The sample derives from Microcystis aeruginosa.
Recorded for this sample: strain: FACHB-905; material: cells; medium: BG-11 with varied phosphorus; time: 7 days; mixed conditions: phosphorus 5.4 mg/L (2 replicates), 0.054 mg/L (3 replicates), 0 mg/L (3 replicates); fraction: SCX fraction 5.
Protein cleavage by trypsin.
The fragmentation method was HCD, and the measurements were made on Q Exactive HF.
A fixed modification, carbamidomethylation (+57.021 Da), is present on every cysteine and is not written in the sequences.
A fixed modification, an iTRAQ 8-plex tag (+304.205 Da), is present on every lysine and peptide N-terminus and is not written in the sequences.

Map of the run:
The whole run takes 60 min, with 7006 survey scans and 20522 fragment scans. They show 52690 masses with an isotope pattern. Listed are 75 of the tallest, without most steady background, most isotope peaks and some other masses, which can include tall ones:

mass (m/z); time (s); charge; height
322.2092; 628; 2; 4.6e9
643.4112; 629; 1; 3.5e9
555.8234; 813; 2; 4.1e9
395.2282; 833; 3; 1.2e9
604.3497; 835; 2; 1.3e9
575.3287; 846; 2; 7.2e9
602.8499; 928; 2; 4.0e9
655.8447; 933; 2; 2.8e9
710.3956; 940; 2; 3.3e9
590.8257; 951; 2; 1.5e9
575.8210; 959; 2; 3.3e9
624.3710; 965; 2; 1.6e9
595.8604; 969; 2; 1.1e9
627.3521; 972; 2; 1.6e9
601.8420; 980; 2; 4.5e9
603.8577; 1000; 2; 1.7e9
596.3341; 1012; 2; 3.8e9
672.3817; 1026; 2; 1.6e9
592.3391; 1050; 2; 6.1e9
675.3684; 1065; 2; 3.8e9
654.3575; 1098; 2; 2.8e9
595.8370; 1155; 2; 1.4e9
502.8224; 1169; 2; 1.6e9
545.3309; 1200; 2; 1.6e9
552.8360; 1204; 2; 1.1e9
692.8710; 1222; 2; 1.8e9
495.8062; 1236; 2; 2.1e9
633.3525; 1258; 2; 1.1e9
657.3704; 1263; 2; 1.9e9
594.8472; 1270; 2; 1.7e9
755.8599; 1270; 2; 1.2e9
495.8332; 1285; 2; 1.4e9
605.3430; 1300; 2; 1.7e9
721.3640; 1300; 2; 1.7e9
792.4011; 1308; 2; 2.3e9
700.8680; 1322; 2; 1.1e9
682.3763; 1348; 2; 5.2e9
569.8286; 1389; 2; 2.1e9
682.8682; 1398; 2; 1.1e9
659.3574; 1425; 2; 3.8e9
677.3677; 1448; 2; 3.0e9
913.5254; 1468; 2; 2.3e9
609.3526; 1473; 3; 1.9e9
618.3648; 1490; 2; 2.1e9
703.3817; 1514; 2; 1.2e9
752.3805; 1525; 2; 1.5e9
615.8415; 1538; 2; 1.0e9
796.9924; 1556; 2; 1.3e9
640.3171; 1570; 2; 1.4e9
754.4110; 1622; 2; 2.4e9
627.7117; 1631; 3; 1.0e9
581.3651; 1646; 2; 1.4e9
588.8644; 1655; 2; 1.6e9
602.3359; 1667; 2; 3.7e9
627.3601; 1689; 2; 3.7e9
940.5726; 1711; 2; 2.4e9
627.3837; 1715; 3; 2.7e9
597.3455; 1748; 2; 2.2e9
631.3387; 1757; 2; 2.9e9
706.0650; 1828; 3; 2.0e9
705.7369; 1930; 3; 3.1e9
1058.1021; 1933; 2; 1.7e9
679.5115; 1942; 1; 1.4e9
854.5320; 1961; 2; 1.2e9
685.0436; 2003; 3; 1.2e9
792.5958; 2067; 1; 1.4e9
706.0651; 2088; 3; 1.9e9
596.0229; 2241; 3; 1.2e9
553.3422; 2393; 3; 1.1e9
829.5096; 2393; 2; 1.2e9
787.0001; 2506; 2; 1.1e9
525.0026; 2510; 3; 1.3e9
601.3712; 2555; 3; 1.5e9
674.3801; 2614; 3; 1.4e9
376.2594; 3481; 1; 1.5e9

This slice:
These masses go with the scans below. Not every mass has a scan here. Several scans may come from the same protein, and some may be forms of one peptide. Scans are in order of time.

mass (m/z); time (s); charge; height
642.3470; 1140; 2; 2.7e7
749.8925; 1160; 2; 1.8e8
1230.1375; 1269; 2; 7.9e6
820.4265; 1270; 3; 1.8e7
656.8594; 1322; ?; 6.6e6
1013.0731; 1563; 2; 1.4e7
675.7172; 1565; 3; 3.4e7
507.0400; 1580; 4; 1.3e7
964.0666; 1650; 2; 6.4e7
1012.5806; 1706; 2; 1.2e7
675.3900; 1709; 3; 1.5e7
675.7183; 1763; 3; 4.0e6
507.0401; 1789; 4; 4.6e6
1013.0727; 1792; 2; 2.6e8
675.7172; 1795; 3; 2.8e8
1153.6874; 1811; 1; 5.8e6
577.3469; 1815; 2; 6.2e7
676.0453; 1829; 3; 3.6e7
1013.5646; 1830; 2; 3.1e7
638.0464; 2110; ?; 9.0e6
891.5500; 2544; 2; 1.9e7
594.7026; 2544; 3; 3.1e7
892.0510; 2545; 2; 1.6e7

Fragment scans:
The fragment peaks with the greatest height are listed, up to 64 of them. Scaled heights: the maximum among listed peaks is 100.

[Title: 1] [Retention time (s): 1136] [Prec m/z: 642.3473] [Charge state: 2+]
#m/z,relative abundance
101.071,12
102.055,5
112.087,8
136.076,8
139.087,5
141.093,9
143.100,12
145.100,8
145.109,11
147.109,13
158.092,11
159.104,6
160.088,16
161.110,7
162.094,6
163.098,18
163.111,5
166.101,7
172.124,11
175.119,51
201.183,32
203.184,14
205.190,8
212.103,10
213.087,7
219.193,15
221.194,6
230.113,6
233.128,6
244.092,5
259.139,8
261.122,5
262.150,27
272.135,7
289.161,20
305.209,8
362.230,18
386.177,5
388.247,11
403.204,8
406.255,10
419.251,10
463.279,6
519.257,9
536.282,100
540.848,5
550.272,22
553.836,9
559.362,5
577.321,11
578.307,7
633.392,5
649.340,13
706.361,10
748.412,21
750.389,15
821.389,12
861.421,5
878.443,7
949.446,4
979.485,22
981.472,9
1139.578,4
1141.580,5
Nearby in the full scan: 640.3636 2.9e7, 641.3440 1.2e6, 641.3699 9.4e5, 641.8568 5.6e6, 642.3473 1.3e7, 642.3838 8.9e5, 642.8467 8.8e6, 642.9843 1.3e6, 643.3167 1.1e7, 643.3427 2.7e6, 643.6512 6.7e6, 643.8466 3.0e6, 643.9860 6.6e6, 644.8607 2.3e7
Peak assignments: 175.119 (y(1)), 536.282 (y(4)), 878.443 (y(7)), 406.255 (b(1)), 633.392 (b(3)), 748.412 (b(4)), 158.092 (y(1)-17), 259.139 (y(2)-17), 519.257 (y(4)-17), 861.421 (y(7)-17), 112.087 (imm(R-17)), 136.076 (imm(Y))
Interpretation: TLNDPYTR (prob. 35%); or anything else (prob. 65%)

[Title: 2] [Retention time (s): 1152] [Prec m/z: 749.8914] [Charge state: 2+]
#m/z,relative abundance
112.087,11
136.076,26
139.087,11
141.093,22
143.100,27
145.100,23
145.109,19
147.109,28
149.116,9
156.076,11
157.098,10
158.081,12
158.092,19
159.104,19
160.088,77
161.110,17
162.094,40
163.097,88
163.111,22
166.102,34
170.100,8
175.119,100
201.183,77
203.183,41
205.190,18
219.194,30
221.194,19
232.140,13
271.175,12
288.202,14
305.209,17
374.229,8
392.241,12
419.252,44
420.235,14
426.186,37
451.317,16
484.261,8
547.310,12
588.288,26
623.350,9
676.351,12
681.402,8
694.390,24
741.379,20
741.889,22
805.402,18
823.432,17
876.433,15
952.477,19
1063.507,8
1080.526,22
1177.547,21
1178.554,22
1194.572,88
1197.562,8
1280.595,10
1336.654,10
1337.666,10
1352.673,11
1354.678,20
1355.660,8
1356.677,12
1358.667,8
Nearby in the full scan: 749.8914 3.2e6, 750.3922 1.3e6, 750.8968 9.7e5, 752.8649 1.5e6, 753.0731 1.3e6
Peak assignments: 175.119 (y(1)), 288.202 (y(2)), 623.350 (y(5)), 694.390 (y(6)), 823.432 (y(7)), 952.477 (y(8)), 1080.526 (y(9)), 419.252 (b(1)), 547.310 (b(2)), 676.351 (b(3)), 805.402 (b(4)), 876.433 (b(5)), 158.092 (y(1)-17), 271.175 (y(2)-17), 1063.507 (y(9)-17), 1194.572 (b(8)-17), 741.379 (parent-17^2), 112.087 (imm(R-17)), 136.076 (imm(Y)), 305.209 (cleaved tag)
Interpretation: NQEEAYTAIR (prob. 99%)

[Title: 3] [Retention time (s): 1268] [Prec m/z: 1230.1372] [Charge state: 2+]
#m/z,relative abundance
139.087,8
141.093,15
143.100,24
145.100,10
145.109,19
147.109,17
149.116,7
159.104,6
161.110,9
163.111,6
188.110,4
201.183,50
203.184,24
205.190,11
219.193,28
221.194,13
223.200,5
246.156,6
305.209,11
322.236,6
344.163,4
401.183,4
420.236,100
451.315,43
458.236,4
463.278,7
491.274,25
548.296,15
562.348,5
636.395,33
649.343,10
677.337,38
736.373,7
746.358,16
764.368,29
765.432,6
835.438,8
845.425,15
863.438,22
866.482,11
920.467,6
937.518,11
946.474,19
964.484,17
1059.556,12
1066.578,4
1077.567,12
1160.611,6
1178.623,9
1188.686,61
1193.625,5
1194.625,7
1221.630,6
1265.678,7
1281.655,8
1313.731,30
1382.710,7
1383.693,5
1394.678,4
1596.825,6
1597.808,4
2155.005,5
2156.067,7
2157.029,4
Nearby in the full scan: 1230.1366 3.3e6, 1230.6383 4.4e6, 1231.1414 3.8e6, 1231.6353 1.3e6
Peak assignments: 451.315 (y(1)), 636.395 (y(3)), 765.432 (y(4)), 866.482 (y(5)), 937.518 (y(6)), 1194.625 (y(8)), 1281.655 (y(9)), 1382.710 (y(10)), 1596.825 (y(12)), 420.236 (b(1)), 491.274 (b(2)), 548.296 (b(3)), 677.337 (b(4)), 764.368 (b(5)), 863.438 (b(6)), 964.484 (b(7)), 1077.567 (b(8)), 1178.623 (b(9)), 1394.678 (b(11)), 562.348 (y(2)-17), 746.358 (b(5)-18), 845.425 (b(6)-18), 946.474 (b(7)-18), 1059.556 (b(8)-18), 1160.611 (b(9)-18), 463.278 (a(2)), 649.343 (a(4)), 736.373 (a(5)), 835.438 (a(6)), 1221.630 (parent-17^2), 305.209 (cleaved tag)
Interpretation: DAGESVTLTSEQATEGQK (prob. 99%)

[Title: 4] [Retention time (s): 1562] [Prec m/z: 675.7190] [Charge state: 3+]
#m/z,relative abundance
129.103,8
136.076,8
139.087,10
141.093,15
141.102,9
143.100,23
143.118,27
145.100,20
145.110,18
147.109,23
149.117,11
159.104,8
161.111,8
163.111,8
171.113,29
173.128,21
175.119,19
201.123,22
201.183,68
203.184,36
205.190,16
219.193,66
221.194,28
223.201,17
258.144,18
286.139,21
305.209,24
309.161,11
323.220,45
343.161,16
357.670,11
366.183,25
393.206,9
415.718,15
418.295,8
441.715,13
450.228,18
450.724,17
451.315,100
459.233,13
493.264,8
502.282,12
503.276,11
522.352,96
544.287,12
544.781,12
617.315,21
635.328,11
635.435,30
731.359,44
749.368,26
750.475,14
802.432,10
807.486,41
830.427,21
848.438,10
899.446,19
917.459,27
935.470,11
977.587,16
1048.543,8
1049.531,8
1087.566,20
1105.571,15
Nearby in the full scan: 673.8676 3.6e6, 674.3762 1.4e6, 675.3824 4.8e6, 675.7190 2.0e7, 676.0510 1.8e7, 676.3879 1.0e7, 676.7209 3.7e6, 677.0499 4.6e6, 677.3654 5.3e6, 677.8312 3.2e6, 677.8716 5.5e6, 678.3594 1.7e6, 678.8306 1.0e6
Peak assignments: 451.315 (y(1)), 522.352 (y(2)), 635.435 (y(3)), 807.486 (y(5)), 977.587 (y(7)), 635.328 (b(3)), 749.368 (b(4)), 848.438 (b(5)), 935.470 (b(6)), 1048.543 (b(7)), 1105.571 (b(8)), 503.276 (b(2)-17), 617.315 (b(3)-18), 731.359 (b(4)-18), 830.427 (b(5)-18), 917.459 (b(6)-18), 1087.566 (b(8)-18), 258.144 (int(SLG)), 286.139 (int(LGD)), 343.161 (int(GLGD)), 305.209 (cleaved tag)
Interpretation: TNN[Deamidated]NVSLGLGDLAK (prob. 60%); or TN[Deamidated]NNVSLGLGDLAK (prob. 30%); or TNNN[Deamidated]VSLGLGDLAK (prob. 10%)

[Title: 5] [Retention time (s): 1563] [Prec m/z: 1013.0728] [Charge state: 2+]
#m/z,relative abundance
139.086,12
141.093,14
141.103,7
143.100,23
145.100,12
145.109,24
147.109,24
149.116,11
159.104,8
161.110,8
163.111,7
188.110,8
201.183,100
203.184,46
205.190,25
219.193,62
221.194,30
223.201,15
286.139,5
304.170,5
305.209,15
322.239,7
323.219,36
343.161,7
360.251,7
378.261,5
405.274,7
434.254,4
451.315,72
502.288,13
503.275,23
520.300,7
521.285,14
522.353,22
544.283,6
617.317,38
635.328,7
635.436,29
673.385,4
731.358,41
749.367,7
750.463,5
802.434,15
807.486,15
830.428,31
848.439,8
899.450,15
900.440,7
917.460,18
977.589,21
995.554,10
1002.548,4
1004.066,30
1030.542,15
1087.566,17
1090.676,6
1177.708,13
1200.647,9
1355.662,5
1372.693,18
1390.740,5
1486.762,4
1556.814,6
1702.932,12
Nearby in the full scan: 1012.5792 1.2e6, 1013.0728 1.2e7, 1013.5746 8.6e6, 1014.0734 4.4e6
Peak assignments: 451.315 (y(1)), 522.353 (y(2)), 635.436 (y(3)), 750.463 (y(4)), 807.486 (y(5)), 977.589 (y(7)), 1090.676 (y(8)), 1177.708 (y(9)), 521.285 (b(2)), 635.328 (b(3)), 749.367 (b(4)), 848.439 (b(5)), 503.275 (b(2)-18), 617.317 (b(3)-18), 731.358 (b(4)-18), 830.428 (b(5)-18), 917.460 (b(6)-18), 1030.542 (b(7)-18), 1087.566 (b(8)-18), 1200.647 (b(9)-18), 1372.693 (b(11)-18), 1486.762 (b(12)-17), 1556.814 (b(13)-18), 378.261 (a(1)), 1004.066 (parent-18^2), 286.139 (int(LGD)), 343.161 (int(GLGD)), 305.209 (cleaved tag)
Interpretation: TN[Deamidated]NNVSLGLGDLAK (prob. 55%); or TNN[Deamidated]NVSLGLGDLAK (prob. 40%)

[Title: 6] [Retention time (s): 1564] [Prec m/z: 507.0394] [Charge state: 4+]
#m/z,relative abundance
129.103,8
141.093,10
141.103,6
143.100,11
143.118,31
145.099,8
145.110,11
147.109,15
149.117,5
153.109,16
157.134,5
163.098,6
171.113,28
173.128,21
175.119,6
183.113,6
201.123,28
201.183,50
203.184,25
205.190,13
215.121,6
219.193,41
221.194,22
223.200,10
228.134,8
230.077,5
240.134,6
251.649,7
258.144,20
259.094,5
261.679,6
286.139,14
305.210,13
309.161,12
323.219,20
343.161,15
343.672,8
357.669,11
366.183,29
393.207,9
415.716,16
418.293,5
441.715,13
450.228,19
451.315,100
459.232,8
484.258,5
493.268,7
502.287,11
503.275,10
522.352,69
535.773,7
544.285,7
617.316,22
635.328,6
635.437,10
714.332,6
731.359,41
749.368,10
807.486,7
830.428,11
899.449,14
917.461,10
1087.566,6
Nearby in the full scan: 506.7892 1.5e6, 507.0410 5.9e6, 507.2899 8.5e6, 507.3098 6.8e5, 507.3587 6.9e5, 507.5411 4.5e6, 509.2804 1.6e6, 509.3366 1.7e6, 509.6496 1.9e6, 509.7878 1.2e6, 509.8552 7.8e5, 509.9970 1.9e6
Peak assignments: 451.315 (y(1)), 522.352 (y(2)), 261.679 (y(2)^2), 635.437 (y(3)), 807.486 (y(5)), 635.328 (b(3)), 749.368 (b(4)), 502.287 (b(2)-18), 503.275 (b(2)-17), 617.316 (b(3)-18), 731.359 (b(4)-18), 830.428 (b(5)-18), 917.461 (b(6)-18), 1087.566 (b(8)-18), 228.134 (int(GLG)), 240.134 (int(SLG-18)), 258.144 (int(SLG)), 286.139 (int(LGD)), 343.161 (int(GLGD)), 305.210 (cleaved tag)
Interpretation: TNN[Deamidated]NVSLGLGDLAK (prob. 55%); or TN[Deamidated]NNVSLGLGDLAK (prob. 20%); or TNNN[Deamidated]VSLGLGDLAK (prob. 10%); or anything else (prob. 15%)

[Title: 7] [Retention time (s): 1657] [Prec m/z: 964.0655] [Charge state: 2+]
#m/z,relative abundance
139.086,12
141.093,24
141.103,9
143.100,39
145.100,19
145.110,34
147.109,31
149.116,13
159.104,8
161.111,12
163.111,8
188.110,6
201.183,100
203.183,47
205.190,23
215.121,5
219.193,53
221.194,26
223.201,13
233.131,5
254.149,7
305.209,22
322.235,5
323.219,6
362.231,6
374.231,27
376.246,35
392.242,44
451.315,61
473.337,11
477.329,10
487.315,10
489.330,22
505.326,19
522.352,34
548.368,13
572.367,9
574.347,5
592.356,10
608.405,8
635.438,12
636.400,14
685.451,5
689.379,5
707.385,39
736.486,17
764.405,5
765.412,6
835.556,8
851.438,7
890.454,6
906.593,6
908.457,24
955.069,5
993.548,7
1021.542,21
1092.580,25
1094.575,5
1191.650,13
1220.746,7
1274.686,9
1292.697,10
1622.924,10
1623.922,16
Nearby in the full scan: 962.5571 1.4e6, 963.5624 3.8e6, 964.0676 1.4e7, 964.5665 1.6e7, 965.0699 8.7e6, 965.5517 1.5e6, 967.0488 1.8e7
Peak assignments: 451.315 (y(1)), 522.352 (y(2)), 635.438 (y(3)), 736.486 (y(4)), 835.556 (y(5)), 906.593 (y(6)), 1220.746 (y(10)), 392.242 (b(1)), 505.326 (b(2)), 592.356 (b(3)), 707.385 (b(4)), 764.405 (b(5)), 851.438 (b(6)), 908.457 (b(7)), 1021.542 (b(8)), 1092.580 (b(9)), 1191.650 (b(10)), 1292.697 (b(11)), 487.315 (b(2)-18), 574.347 (b(3)-18), 689.379 (b(4)-18), 890.454 (b(7)-18), 1274.686 (b(11)-18), 477.329 (a(2)), 993.548 (a(8)), 955.069 (parent-18^2), 305.209 (cleaved tag)
Interpretation: SLSDGSGLAVTIAK (prob. 99%)

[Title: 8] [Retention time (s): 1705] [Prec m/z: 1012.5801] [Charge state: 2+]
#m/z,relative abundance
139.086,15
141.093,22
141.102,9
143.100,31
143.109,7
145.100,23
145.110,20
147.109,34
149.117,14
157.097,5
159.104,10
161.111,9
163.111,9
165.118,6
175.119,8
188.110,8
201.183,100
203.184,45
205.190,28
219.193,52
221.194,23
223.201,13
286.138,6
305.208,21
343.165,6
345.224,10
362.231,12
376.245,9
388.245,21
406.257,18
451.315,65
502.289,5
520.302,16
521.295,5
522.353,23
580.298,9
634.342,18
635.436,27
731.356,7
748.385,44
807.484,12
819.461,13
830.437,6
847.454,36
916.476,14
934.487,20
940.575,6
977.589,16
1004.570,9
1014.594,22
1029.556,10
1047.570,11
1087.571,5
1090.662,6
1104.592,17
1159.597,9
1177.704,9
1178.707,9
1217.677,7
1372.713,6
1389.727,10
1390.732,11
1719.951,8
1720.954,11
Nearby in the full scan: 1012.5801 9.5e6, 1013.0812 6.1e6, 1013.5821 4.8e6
Peak assignments: 451.315 (y(1)), 522.353 (y(2)), 635.436 (y(3)), 807.484 (y(5)), 977.589 (y(7)), 1090.662 (y(8)), 1177.704 (y(9)), 406.257 (b(1)), 520.302 (b(2)), 634.342 (b(3)), 748.385 (b(4)), 847.454 (b(5)), 934.487 (b(6)), 1047.570 (b(7)), 1104.592 (b(8)), 1217.677 (b(9)), 1389.727 (b(11)), 502.289 (b(2)-18), 731.356 (b(4)-17), 830.437 (b(5)-17), 916.476 (b(6)-18), 1029.556 (b(7)-18), 1087.571 (b(8)-17), 819.461 (a(5)), 286.138 (int(LGD)), 1178.707 (y(9) M+1), 1390.732 (b(11) M+1)
Interpretation: TNNNVSLGLGDLAK (prob. 99%)

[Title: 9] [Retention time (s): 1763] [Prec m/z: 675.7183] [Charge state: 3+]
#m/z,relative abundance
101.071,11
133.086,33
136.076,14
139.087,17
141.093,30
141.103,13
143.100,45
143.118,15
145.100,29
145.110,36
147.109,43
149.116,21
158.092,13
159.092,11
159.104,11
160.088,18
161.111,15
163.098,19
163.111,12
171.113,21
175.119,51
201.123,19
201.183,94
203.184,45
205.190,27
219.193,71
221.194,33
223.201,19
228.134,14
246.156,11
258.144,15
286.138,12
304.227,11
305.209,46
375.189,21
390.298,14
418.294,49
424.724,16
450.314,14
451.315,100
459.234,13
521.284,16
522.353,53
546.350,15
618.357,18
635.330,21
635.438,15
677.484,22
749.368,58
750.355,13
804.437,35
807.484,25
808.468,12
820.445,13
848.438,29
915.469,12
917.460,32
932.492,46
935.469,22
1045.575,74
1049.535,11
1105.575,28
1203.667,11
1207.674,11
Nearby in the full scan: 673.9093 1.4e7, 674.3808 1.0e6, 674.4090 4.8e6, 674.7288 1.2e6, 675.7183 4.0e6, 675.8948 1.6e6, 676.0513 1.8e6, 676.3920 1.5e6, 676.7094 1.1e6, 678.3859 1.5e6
Compared with scan 8, this peptide measures about 0.99 Da heavier. Shared peaks include that scan's y(1), y(2), y(3) and y(5). Shifted by that mass: scan 8's b(2) to 521.284, b(3) to 635.330, b(4) to 749.368, b(5) to 848.438, b(6) to 935.469.
Peak assignments: 451.315 (y(1)), 522.353 (y(2)), 635.438 (y(3)), 807.484 (y(5)), 521.284 (b(2)), 635.330 (b(3)), 749.368 (b(4)), 848.438 (b(5)), 935.469 (b(6)), 1105.575 (b(8)), 917.460 (b(6)-18), 820.445 (a(5)), 228.134 (int(GLG)), 258.144 (int(SLG)), 286.138 (int(LGD)), 305.209 (cleaved tag)
Interpretation: TN[Deamidated]NNVSLGLGDLAK (prob. 95%)

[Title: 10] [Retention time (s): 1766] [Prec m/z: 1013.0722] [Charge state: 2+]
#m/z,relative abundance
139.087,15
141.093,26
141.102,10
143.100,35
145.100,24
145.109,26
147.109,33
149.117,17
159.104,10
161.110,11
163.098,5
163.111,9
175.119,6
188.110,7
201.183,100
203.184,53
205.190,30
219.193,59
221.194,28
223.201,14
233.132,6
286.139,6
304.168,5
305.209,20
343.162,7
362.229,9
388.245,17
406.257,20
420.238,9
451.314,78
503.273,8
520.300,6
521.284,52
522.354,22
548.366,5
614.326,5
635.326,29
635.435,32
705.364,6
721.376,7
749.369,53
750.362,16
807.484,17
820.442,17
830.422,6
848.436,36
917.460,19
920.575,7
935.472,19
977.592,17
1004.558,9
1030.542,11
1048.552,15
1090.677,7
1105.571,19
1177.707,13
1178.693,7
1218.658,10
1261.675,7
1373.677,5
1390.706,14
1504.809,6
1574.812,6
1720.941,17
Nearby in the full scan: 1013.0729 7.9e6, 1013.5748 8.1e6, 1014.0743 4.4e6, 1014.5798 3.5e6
Same neutral mass as scan 9, at another charge and at about the same time. The peaks in common include scan 9's b(4), b(5), b(6), b(8), y(1), y(2), y(3) and y(5).
Peak assignments: 451.314 (y(1)), 522.354 (y(2)), 635.435 (y(3)), 807.484 (y(5)), 920.575 (y(6)), 977.592 (y(7)), 1090.677 (y(8)), 1177.707 (y(9)), 406.257 (b(1)), 521.284 (b(2)), 635.326 (b(3)), 749.369 (b(4)), 848.436 (b(5)), 935.472 (b(6)), 1048.552 (b(7)), 1105.571 (b(8)), 1218.658 (b(9)), 1390.706 (b(11)), 1574.812 (b(13)), 503.273 (b(2)-18), 830.422 (b(5)-18), 917.460 (b(6)-18), 1030.542 (b(7)-18), 1373.677 (b(11)-17), 721.376 (a(4)), 820.442 (a(5)), 1004.558 (parent-17^2), 286.139 (int(LGD)), 343.162 (int(GLGD)), 305.209 (cleaved tag)
Interpretation: TN[Deamidated]NNVSLGLGDLAK (prob. 85%); or TNN[Deamidated]NVSLGLGDLAK (prob. 10%)

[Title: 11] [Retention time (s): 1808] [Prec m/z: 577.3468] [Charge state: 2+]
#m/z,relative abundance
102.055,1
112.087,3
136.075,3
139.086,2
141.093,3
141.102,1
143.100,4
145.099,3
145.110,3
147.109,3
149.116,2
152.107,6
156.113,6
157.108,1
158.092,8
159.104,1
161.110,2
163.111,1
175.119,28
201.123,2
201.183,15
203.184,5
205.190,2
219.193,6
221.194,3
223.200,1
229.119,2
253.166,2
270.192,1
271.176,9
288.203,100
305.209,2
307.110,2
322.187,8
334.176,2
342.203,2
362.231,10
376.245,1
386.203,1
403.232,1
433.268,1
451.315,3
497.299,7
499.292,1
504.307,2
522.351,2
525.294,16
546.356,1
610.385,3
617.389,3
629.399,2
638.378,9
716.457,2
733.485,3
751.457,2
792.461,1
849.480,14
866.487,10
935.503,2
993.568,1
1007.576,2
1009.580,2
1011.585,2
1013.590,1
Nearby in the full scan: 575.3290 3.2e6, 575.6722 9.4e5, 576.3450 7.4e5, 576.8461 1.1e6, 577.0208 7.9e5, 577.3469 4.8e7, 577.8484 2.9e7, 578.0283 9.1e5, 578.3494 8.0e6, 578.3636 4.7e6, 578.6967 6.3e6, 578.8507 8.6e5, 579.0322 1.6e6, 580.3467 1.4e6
Peak assignments: 175.119 (y(1)), 288.203 (y(2)), 403.232 (y(3)), 629.399 (y(5)), 792.461 (y(6)), 362.231 (b(1)), 525.294 (b(2)), 638.378 (b(3)), 751.457 (b(4)), 866.487 (b(5)), 157.108 (y(1)-18), 158.092 (y(1)-17), 270.192 (y(2)-18), 271.176 (y(2)-17), 386.203 (y(3)-17), 499.292 (y(4)-17), 497.299 (a(2)), 610.385 (a(3)), 201.123 (int(LD-28)), 229.119 (int(LD)), 342.203 (int(ILD)), 112.087 (imm(R-17)), 136.075 (imm(Y)), 305.209 (cleaved tag)
Interpretation: GYILDLR (prob. 99%)

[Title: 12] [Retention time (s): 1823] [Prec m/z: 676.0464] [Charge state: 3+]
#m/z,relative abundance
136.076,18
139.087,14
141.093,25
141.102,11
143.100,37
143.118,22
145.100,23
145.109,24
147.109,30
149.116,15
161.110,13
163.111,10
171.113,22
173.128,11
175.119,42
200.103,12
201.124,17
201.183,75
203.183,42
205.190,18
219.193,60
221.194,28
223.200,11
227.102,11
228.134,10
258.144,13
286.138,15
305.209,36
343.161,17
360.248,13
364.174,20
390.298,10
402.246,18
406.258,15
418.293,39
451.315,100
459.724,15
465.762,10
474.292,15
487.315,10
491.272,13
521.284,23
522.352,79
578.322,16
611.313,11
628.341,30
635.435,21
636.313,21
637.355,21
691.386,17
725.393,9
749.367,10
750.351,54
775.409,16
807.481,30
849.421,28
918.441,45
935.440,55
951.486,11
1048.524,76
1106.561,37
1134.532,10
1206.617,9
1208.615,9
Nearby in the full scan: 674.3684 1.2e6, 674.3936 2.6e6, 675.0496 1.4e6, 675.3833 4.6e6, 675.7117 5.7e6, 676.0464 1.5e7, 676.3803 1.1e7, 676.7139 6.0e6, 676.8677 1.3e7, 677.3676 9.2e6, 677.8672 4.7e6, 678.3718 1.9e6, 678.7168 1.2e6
Relative to scan 9, this peptide measures about 0.98 Da heavier. Recurring here: that scan's b(2), y(1), y(2), y(3) and y(5). Shifted by that mass: scan 9's b(3) to 636.313, b(4) to 750.351, b(5) to 849.421, b(8) to 1106.561.
Peak assignments: 451.315 (y(1)), 522.352 (y(2)), 635.435 (y(3)), 807.481 (y(5)), 406.258 (b(1)), 521.284 (b(2)), 636.313 (b(3)), 750.351 (b(4)), 849.421 (b(5)), 1106.561 (b(8)), 918.441 (b(6)-18), 228.134 (int(GLG)), 258.144 (int(SLG)), 286.138 (int(LGD)), 343.161 (int(GLGD)), 305.209 (cleaved tag)
Interpretation: TN[Deamidated]N[Deamidated]NVSLGLGDLAK (prob. 95%); or TN[Deamidated]NN[Deamidated]VSLGLGDLAK (prob. 5%)

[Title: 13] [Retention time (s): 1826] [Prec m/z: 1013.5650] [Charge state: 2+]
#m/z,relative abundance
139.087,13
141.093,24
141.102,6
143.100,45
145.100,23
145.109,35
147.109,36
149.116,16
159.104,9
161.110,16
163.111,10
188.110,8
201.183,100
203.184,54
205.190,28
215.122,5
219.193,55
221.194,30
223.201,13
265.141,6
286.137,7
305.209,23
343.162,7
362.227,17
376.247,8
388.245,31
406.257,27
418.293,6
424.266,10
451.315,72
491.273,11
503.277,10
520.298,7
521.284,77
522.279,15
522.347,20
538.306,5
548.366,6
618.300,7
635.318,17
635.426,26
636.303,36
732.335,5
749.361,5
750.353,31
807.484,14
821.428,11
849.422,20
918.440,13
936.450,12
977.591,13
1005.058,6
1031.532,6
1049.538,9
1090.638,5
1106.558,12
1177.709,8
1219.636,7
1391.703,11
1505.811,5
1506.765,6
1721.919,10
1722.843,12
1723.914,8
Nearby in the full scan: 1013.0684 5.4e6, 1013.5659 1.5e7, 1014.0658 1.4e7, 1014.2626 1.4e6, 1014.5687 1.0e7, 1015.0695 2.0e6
The same neutral mass as scan 12, at another charge and at about the same time. The peaks in common include that scan's b(3), b(4), b(5), b(8), y(1), y(2), y(3) and y(5).
Peak assignments: 451.315 (y(1)), 522.347 (y(2)), 635.426 (y(3)), 807.484 (y(5)), 977.591 (y(7)), 1177.709 (y(9)), 406.257 (b(1)), 521.284 (b(2)), 636.303 (b(3)), 750.353 (b(4)), 849.422 (b(5)), 936.450 (b(6)), 1049.538 (b(7)), 1106.558 (b(8)), 1219.636 (b(9)), 1391.703 (b(11)), 503.277 (b(2)-18), 618.300 (b(3)-18), 732.335 (b(4)-18), 918.440 (b(6)-18), 1031.532 (b(7)-18), 821.428 (a(5)), 1005.058 (parent-17^2), 286.137 (int(LGD)), 343.162 (int(GLGD)), 305.209 (cleaved tag)
Interpretation: TN[Deamidated]N[Deamidated]NVSLGLGDLAK (prob. 65%); or TN[Deamidated]NN[Deamidated]VSLGLGDLAK (prob. 25%)

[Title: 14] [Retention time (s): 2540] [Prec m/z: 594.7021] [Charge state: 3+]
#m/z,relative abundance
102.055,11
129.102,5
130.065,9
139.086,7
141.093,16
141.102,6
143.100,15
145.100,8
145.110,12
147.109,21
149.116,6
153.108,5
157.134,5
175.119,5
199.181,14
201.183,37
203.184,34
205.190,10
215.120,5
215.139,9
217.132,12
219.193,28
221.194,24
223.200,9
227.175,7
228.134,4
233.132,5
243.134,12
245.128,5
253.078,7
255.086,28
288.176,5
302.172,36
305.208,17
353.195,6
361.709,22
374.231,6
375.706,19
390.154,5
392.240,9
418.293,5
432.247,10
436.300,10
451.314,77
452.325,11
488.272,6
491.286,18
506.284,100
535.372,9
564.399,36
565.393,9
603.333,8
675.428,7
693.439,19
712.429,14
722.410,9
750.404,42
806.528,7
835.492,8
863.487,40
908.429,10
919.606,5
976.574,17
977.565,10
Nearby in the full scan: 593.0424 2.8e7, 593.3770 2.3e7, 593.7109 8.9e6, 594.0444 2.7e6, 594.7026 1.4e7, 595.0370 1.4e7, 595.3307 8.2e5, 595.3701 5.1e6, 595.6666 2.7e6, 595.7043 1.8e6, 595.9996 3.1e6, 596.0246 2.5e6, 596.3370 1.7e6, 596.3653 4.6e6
Peak assignments: 451.314 (y(1)), 564.399 (y(2)), 693.439 (y(3)), 806.528 (y(4)), 919.606 (y(5)), 392.240 (b(1)), 506.284 (b(2)), 603.333 (b(3)), 750.404 (b(4)), 863.487 (b(5)), 976.574 (b(6)), 675.428 (y(3)-18), 488.272 (b(2)-18), 722.410 (a(4)), 835.492 (a(5)), 102.055 (imm(E)), 305.208 (cleaved tag)
Interpretation: SNPFLLIELK (prob. 99%)

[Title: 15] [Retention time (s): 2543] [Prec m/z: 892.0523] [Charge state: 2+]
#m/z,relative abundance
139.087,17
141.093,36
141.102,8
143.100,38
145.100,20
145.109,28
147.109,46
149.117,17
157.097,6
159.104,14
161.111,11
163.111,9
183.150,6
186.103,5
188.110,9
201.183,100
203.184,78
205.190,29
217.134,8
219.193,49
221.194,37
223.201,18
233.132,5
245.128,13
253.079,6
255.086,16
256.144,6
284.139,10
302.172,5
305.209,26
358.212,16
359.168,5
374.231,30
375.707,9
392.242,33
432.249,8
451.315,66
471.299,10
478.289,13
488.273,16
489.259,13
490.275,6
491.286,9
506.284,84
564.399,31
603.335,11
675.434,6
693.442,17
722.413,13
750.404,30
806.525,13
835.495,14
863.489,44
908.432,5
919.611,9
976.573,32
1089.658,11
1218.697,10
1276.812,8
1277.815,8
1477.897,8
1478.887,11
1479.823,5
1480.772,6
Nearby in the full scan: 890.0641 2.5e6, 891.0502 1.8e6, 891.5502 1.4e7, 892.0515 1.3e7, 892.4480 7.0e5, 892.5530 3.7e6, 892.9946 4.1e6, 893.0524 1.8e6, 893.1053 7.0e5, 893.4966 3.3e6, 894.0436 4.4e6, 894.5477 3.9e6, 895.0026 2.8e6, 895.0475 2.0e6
Peak assignments: 451.315 (y(1)), 564.399 (y(2)), 693.442 (y(3)), 806.525 (y(4)), 919.611 (y(5)), 1276.812 (y(8)), 392.242 (b(1)), 506.284 (b(2)), 603.335 (b(3)), 750.404 (b(4)), 863.489 (b(5)), 976.573 (b(6)), 1089.658 (b(7)), 1218.697 (b(8)), 675.434 (y(3)-18), 488.273 (b(2)-18), 489.259 (b(2)-17), 478.289 (a(2)), 722.413 (a(4)), 835.495 (a(5)), 358.212 (int(PFL)), 359.168 (int(NPF)), 305.209 (cleaved tag), 1277.815 (y(8) M+1)
Interpretation: SNPFLLIELK selected as M+1 (prob. 99%)

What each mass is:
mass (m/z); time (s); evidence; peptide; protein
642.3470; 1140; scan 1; TLNDPYTR (only a guess); Carboxyl-terminal-processing protease (B0JIG4), if the peptide is right
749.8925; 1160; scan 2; NQEEAYTAIR; Carboxyl-terminal-processing protease (B0JIG4)
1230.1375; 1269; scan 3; DAGESVTLTSEQATEGQK; psbV
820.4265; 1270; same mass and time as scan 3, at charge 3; DAGESVTLTSEQATEGQK; psbV
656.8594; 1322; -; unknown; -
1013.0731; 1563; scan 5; TN[Deamidated]NNVSLGLGDLAK (site uncertain); psbV
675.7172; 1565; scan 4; TNN[Deamidated]NVSLGLGDLAK (site uncertain); psbV
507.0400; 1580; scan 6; TNN[Deamidated]NVSLGLGDLAK (site uncertain); psbV
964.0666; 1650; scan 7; SLSDGSGLAVTIAK; Carboxyl-terminal-processing protease (B0JIG4)
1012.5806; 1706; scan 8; TNNNVSLGLGDLAK; psbV
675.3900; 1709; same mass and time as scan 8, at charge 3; TNNNVSLGLGDLAK; psbV
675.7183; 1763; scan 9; TN[Deamidated]NNVSLGLGDLAK; psbV
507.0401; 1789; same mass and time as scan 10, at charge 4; TN[Deamidated]NNVSLGLGDLAK (site uncertain); psbV
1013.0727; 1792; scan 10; TN[Deamidated]NNVSLGLGDLAK (site uncertain); psbV
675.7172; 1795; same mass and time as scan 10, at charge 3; TN[Deamidated]NNVSLGLGDLAK (site uncertain); psbV
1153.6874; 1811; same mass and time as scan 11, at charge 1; GYILDLR; Carboxyl-terminal-processing protease (B0JIG4)
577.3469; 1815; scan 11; GYILDLR; Carboxyl-terminal-processing protease (B0JIG4)
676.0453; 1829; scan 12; TN[Deamidated]N[Deamidated]NVSLGLGDLAK (site uncertain); psbV
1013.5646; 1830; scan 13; TN[Deamidated]N[Deamidated]NVSLGLGDLAK (site uncertain); psbV
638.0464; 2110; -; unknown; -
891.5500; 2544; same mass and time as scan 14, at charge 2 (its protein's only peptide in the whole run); SNPFLLIELK; CobQ/CobB/MinD/ParA nucleotide binding domain protein (B0JSF6) (rests on one peptide)
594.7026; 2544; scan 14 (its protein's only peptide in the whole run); SNPFLLIELK; CobQ/CobB/MinD/ParA nucleotide binding domain protein (B0JSF6) (rests on one peptide)
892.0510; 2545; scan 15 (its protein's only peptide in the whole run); SNPFLLIELK selected as M+1; CobQ/CobB/MinD/ParA nucleotide binding domain protein (B0JSF6) (rests on one peptide)

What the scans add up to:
- Scans 2, 7 and 11: 3 peptides of Carboxyl-terminal-processing protease (MAE_26400, B0JIG4). These scans cover residues 79-88, 251-257 and 348-361 of its 430 residues. Scan 1 may belong here too.
- Scans 3, 4, 5, 6, 8, 9, 10, 12 and 13: 2 peptides of Photosystem II extrinsic protein V (psbV, B0JSW0). These scans cover residues 40-57 and 74-87 of its 161 residues.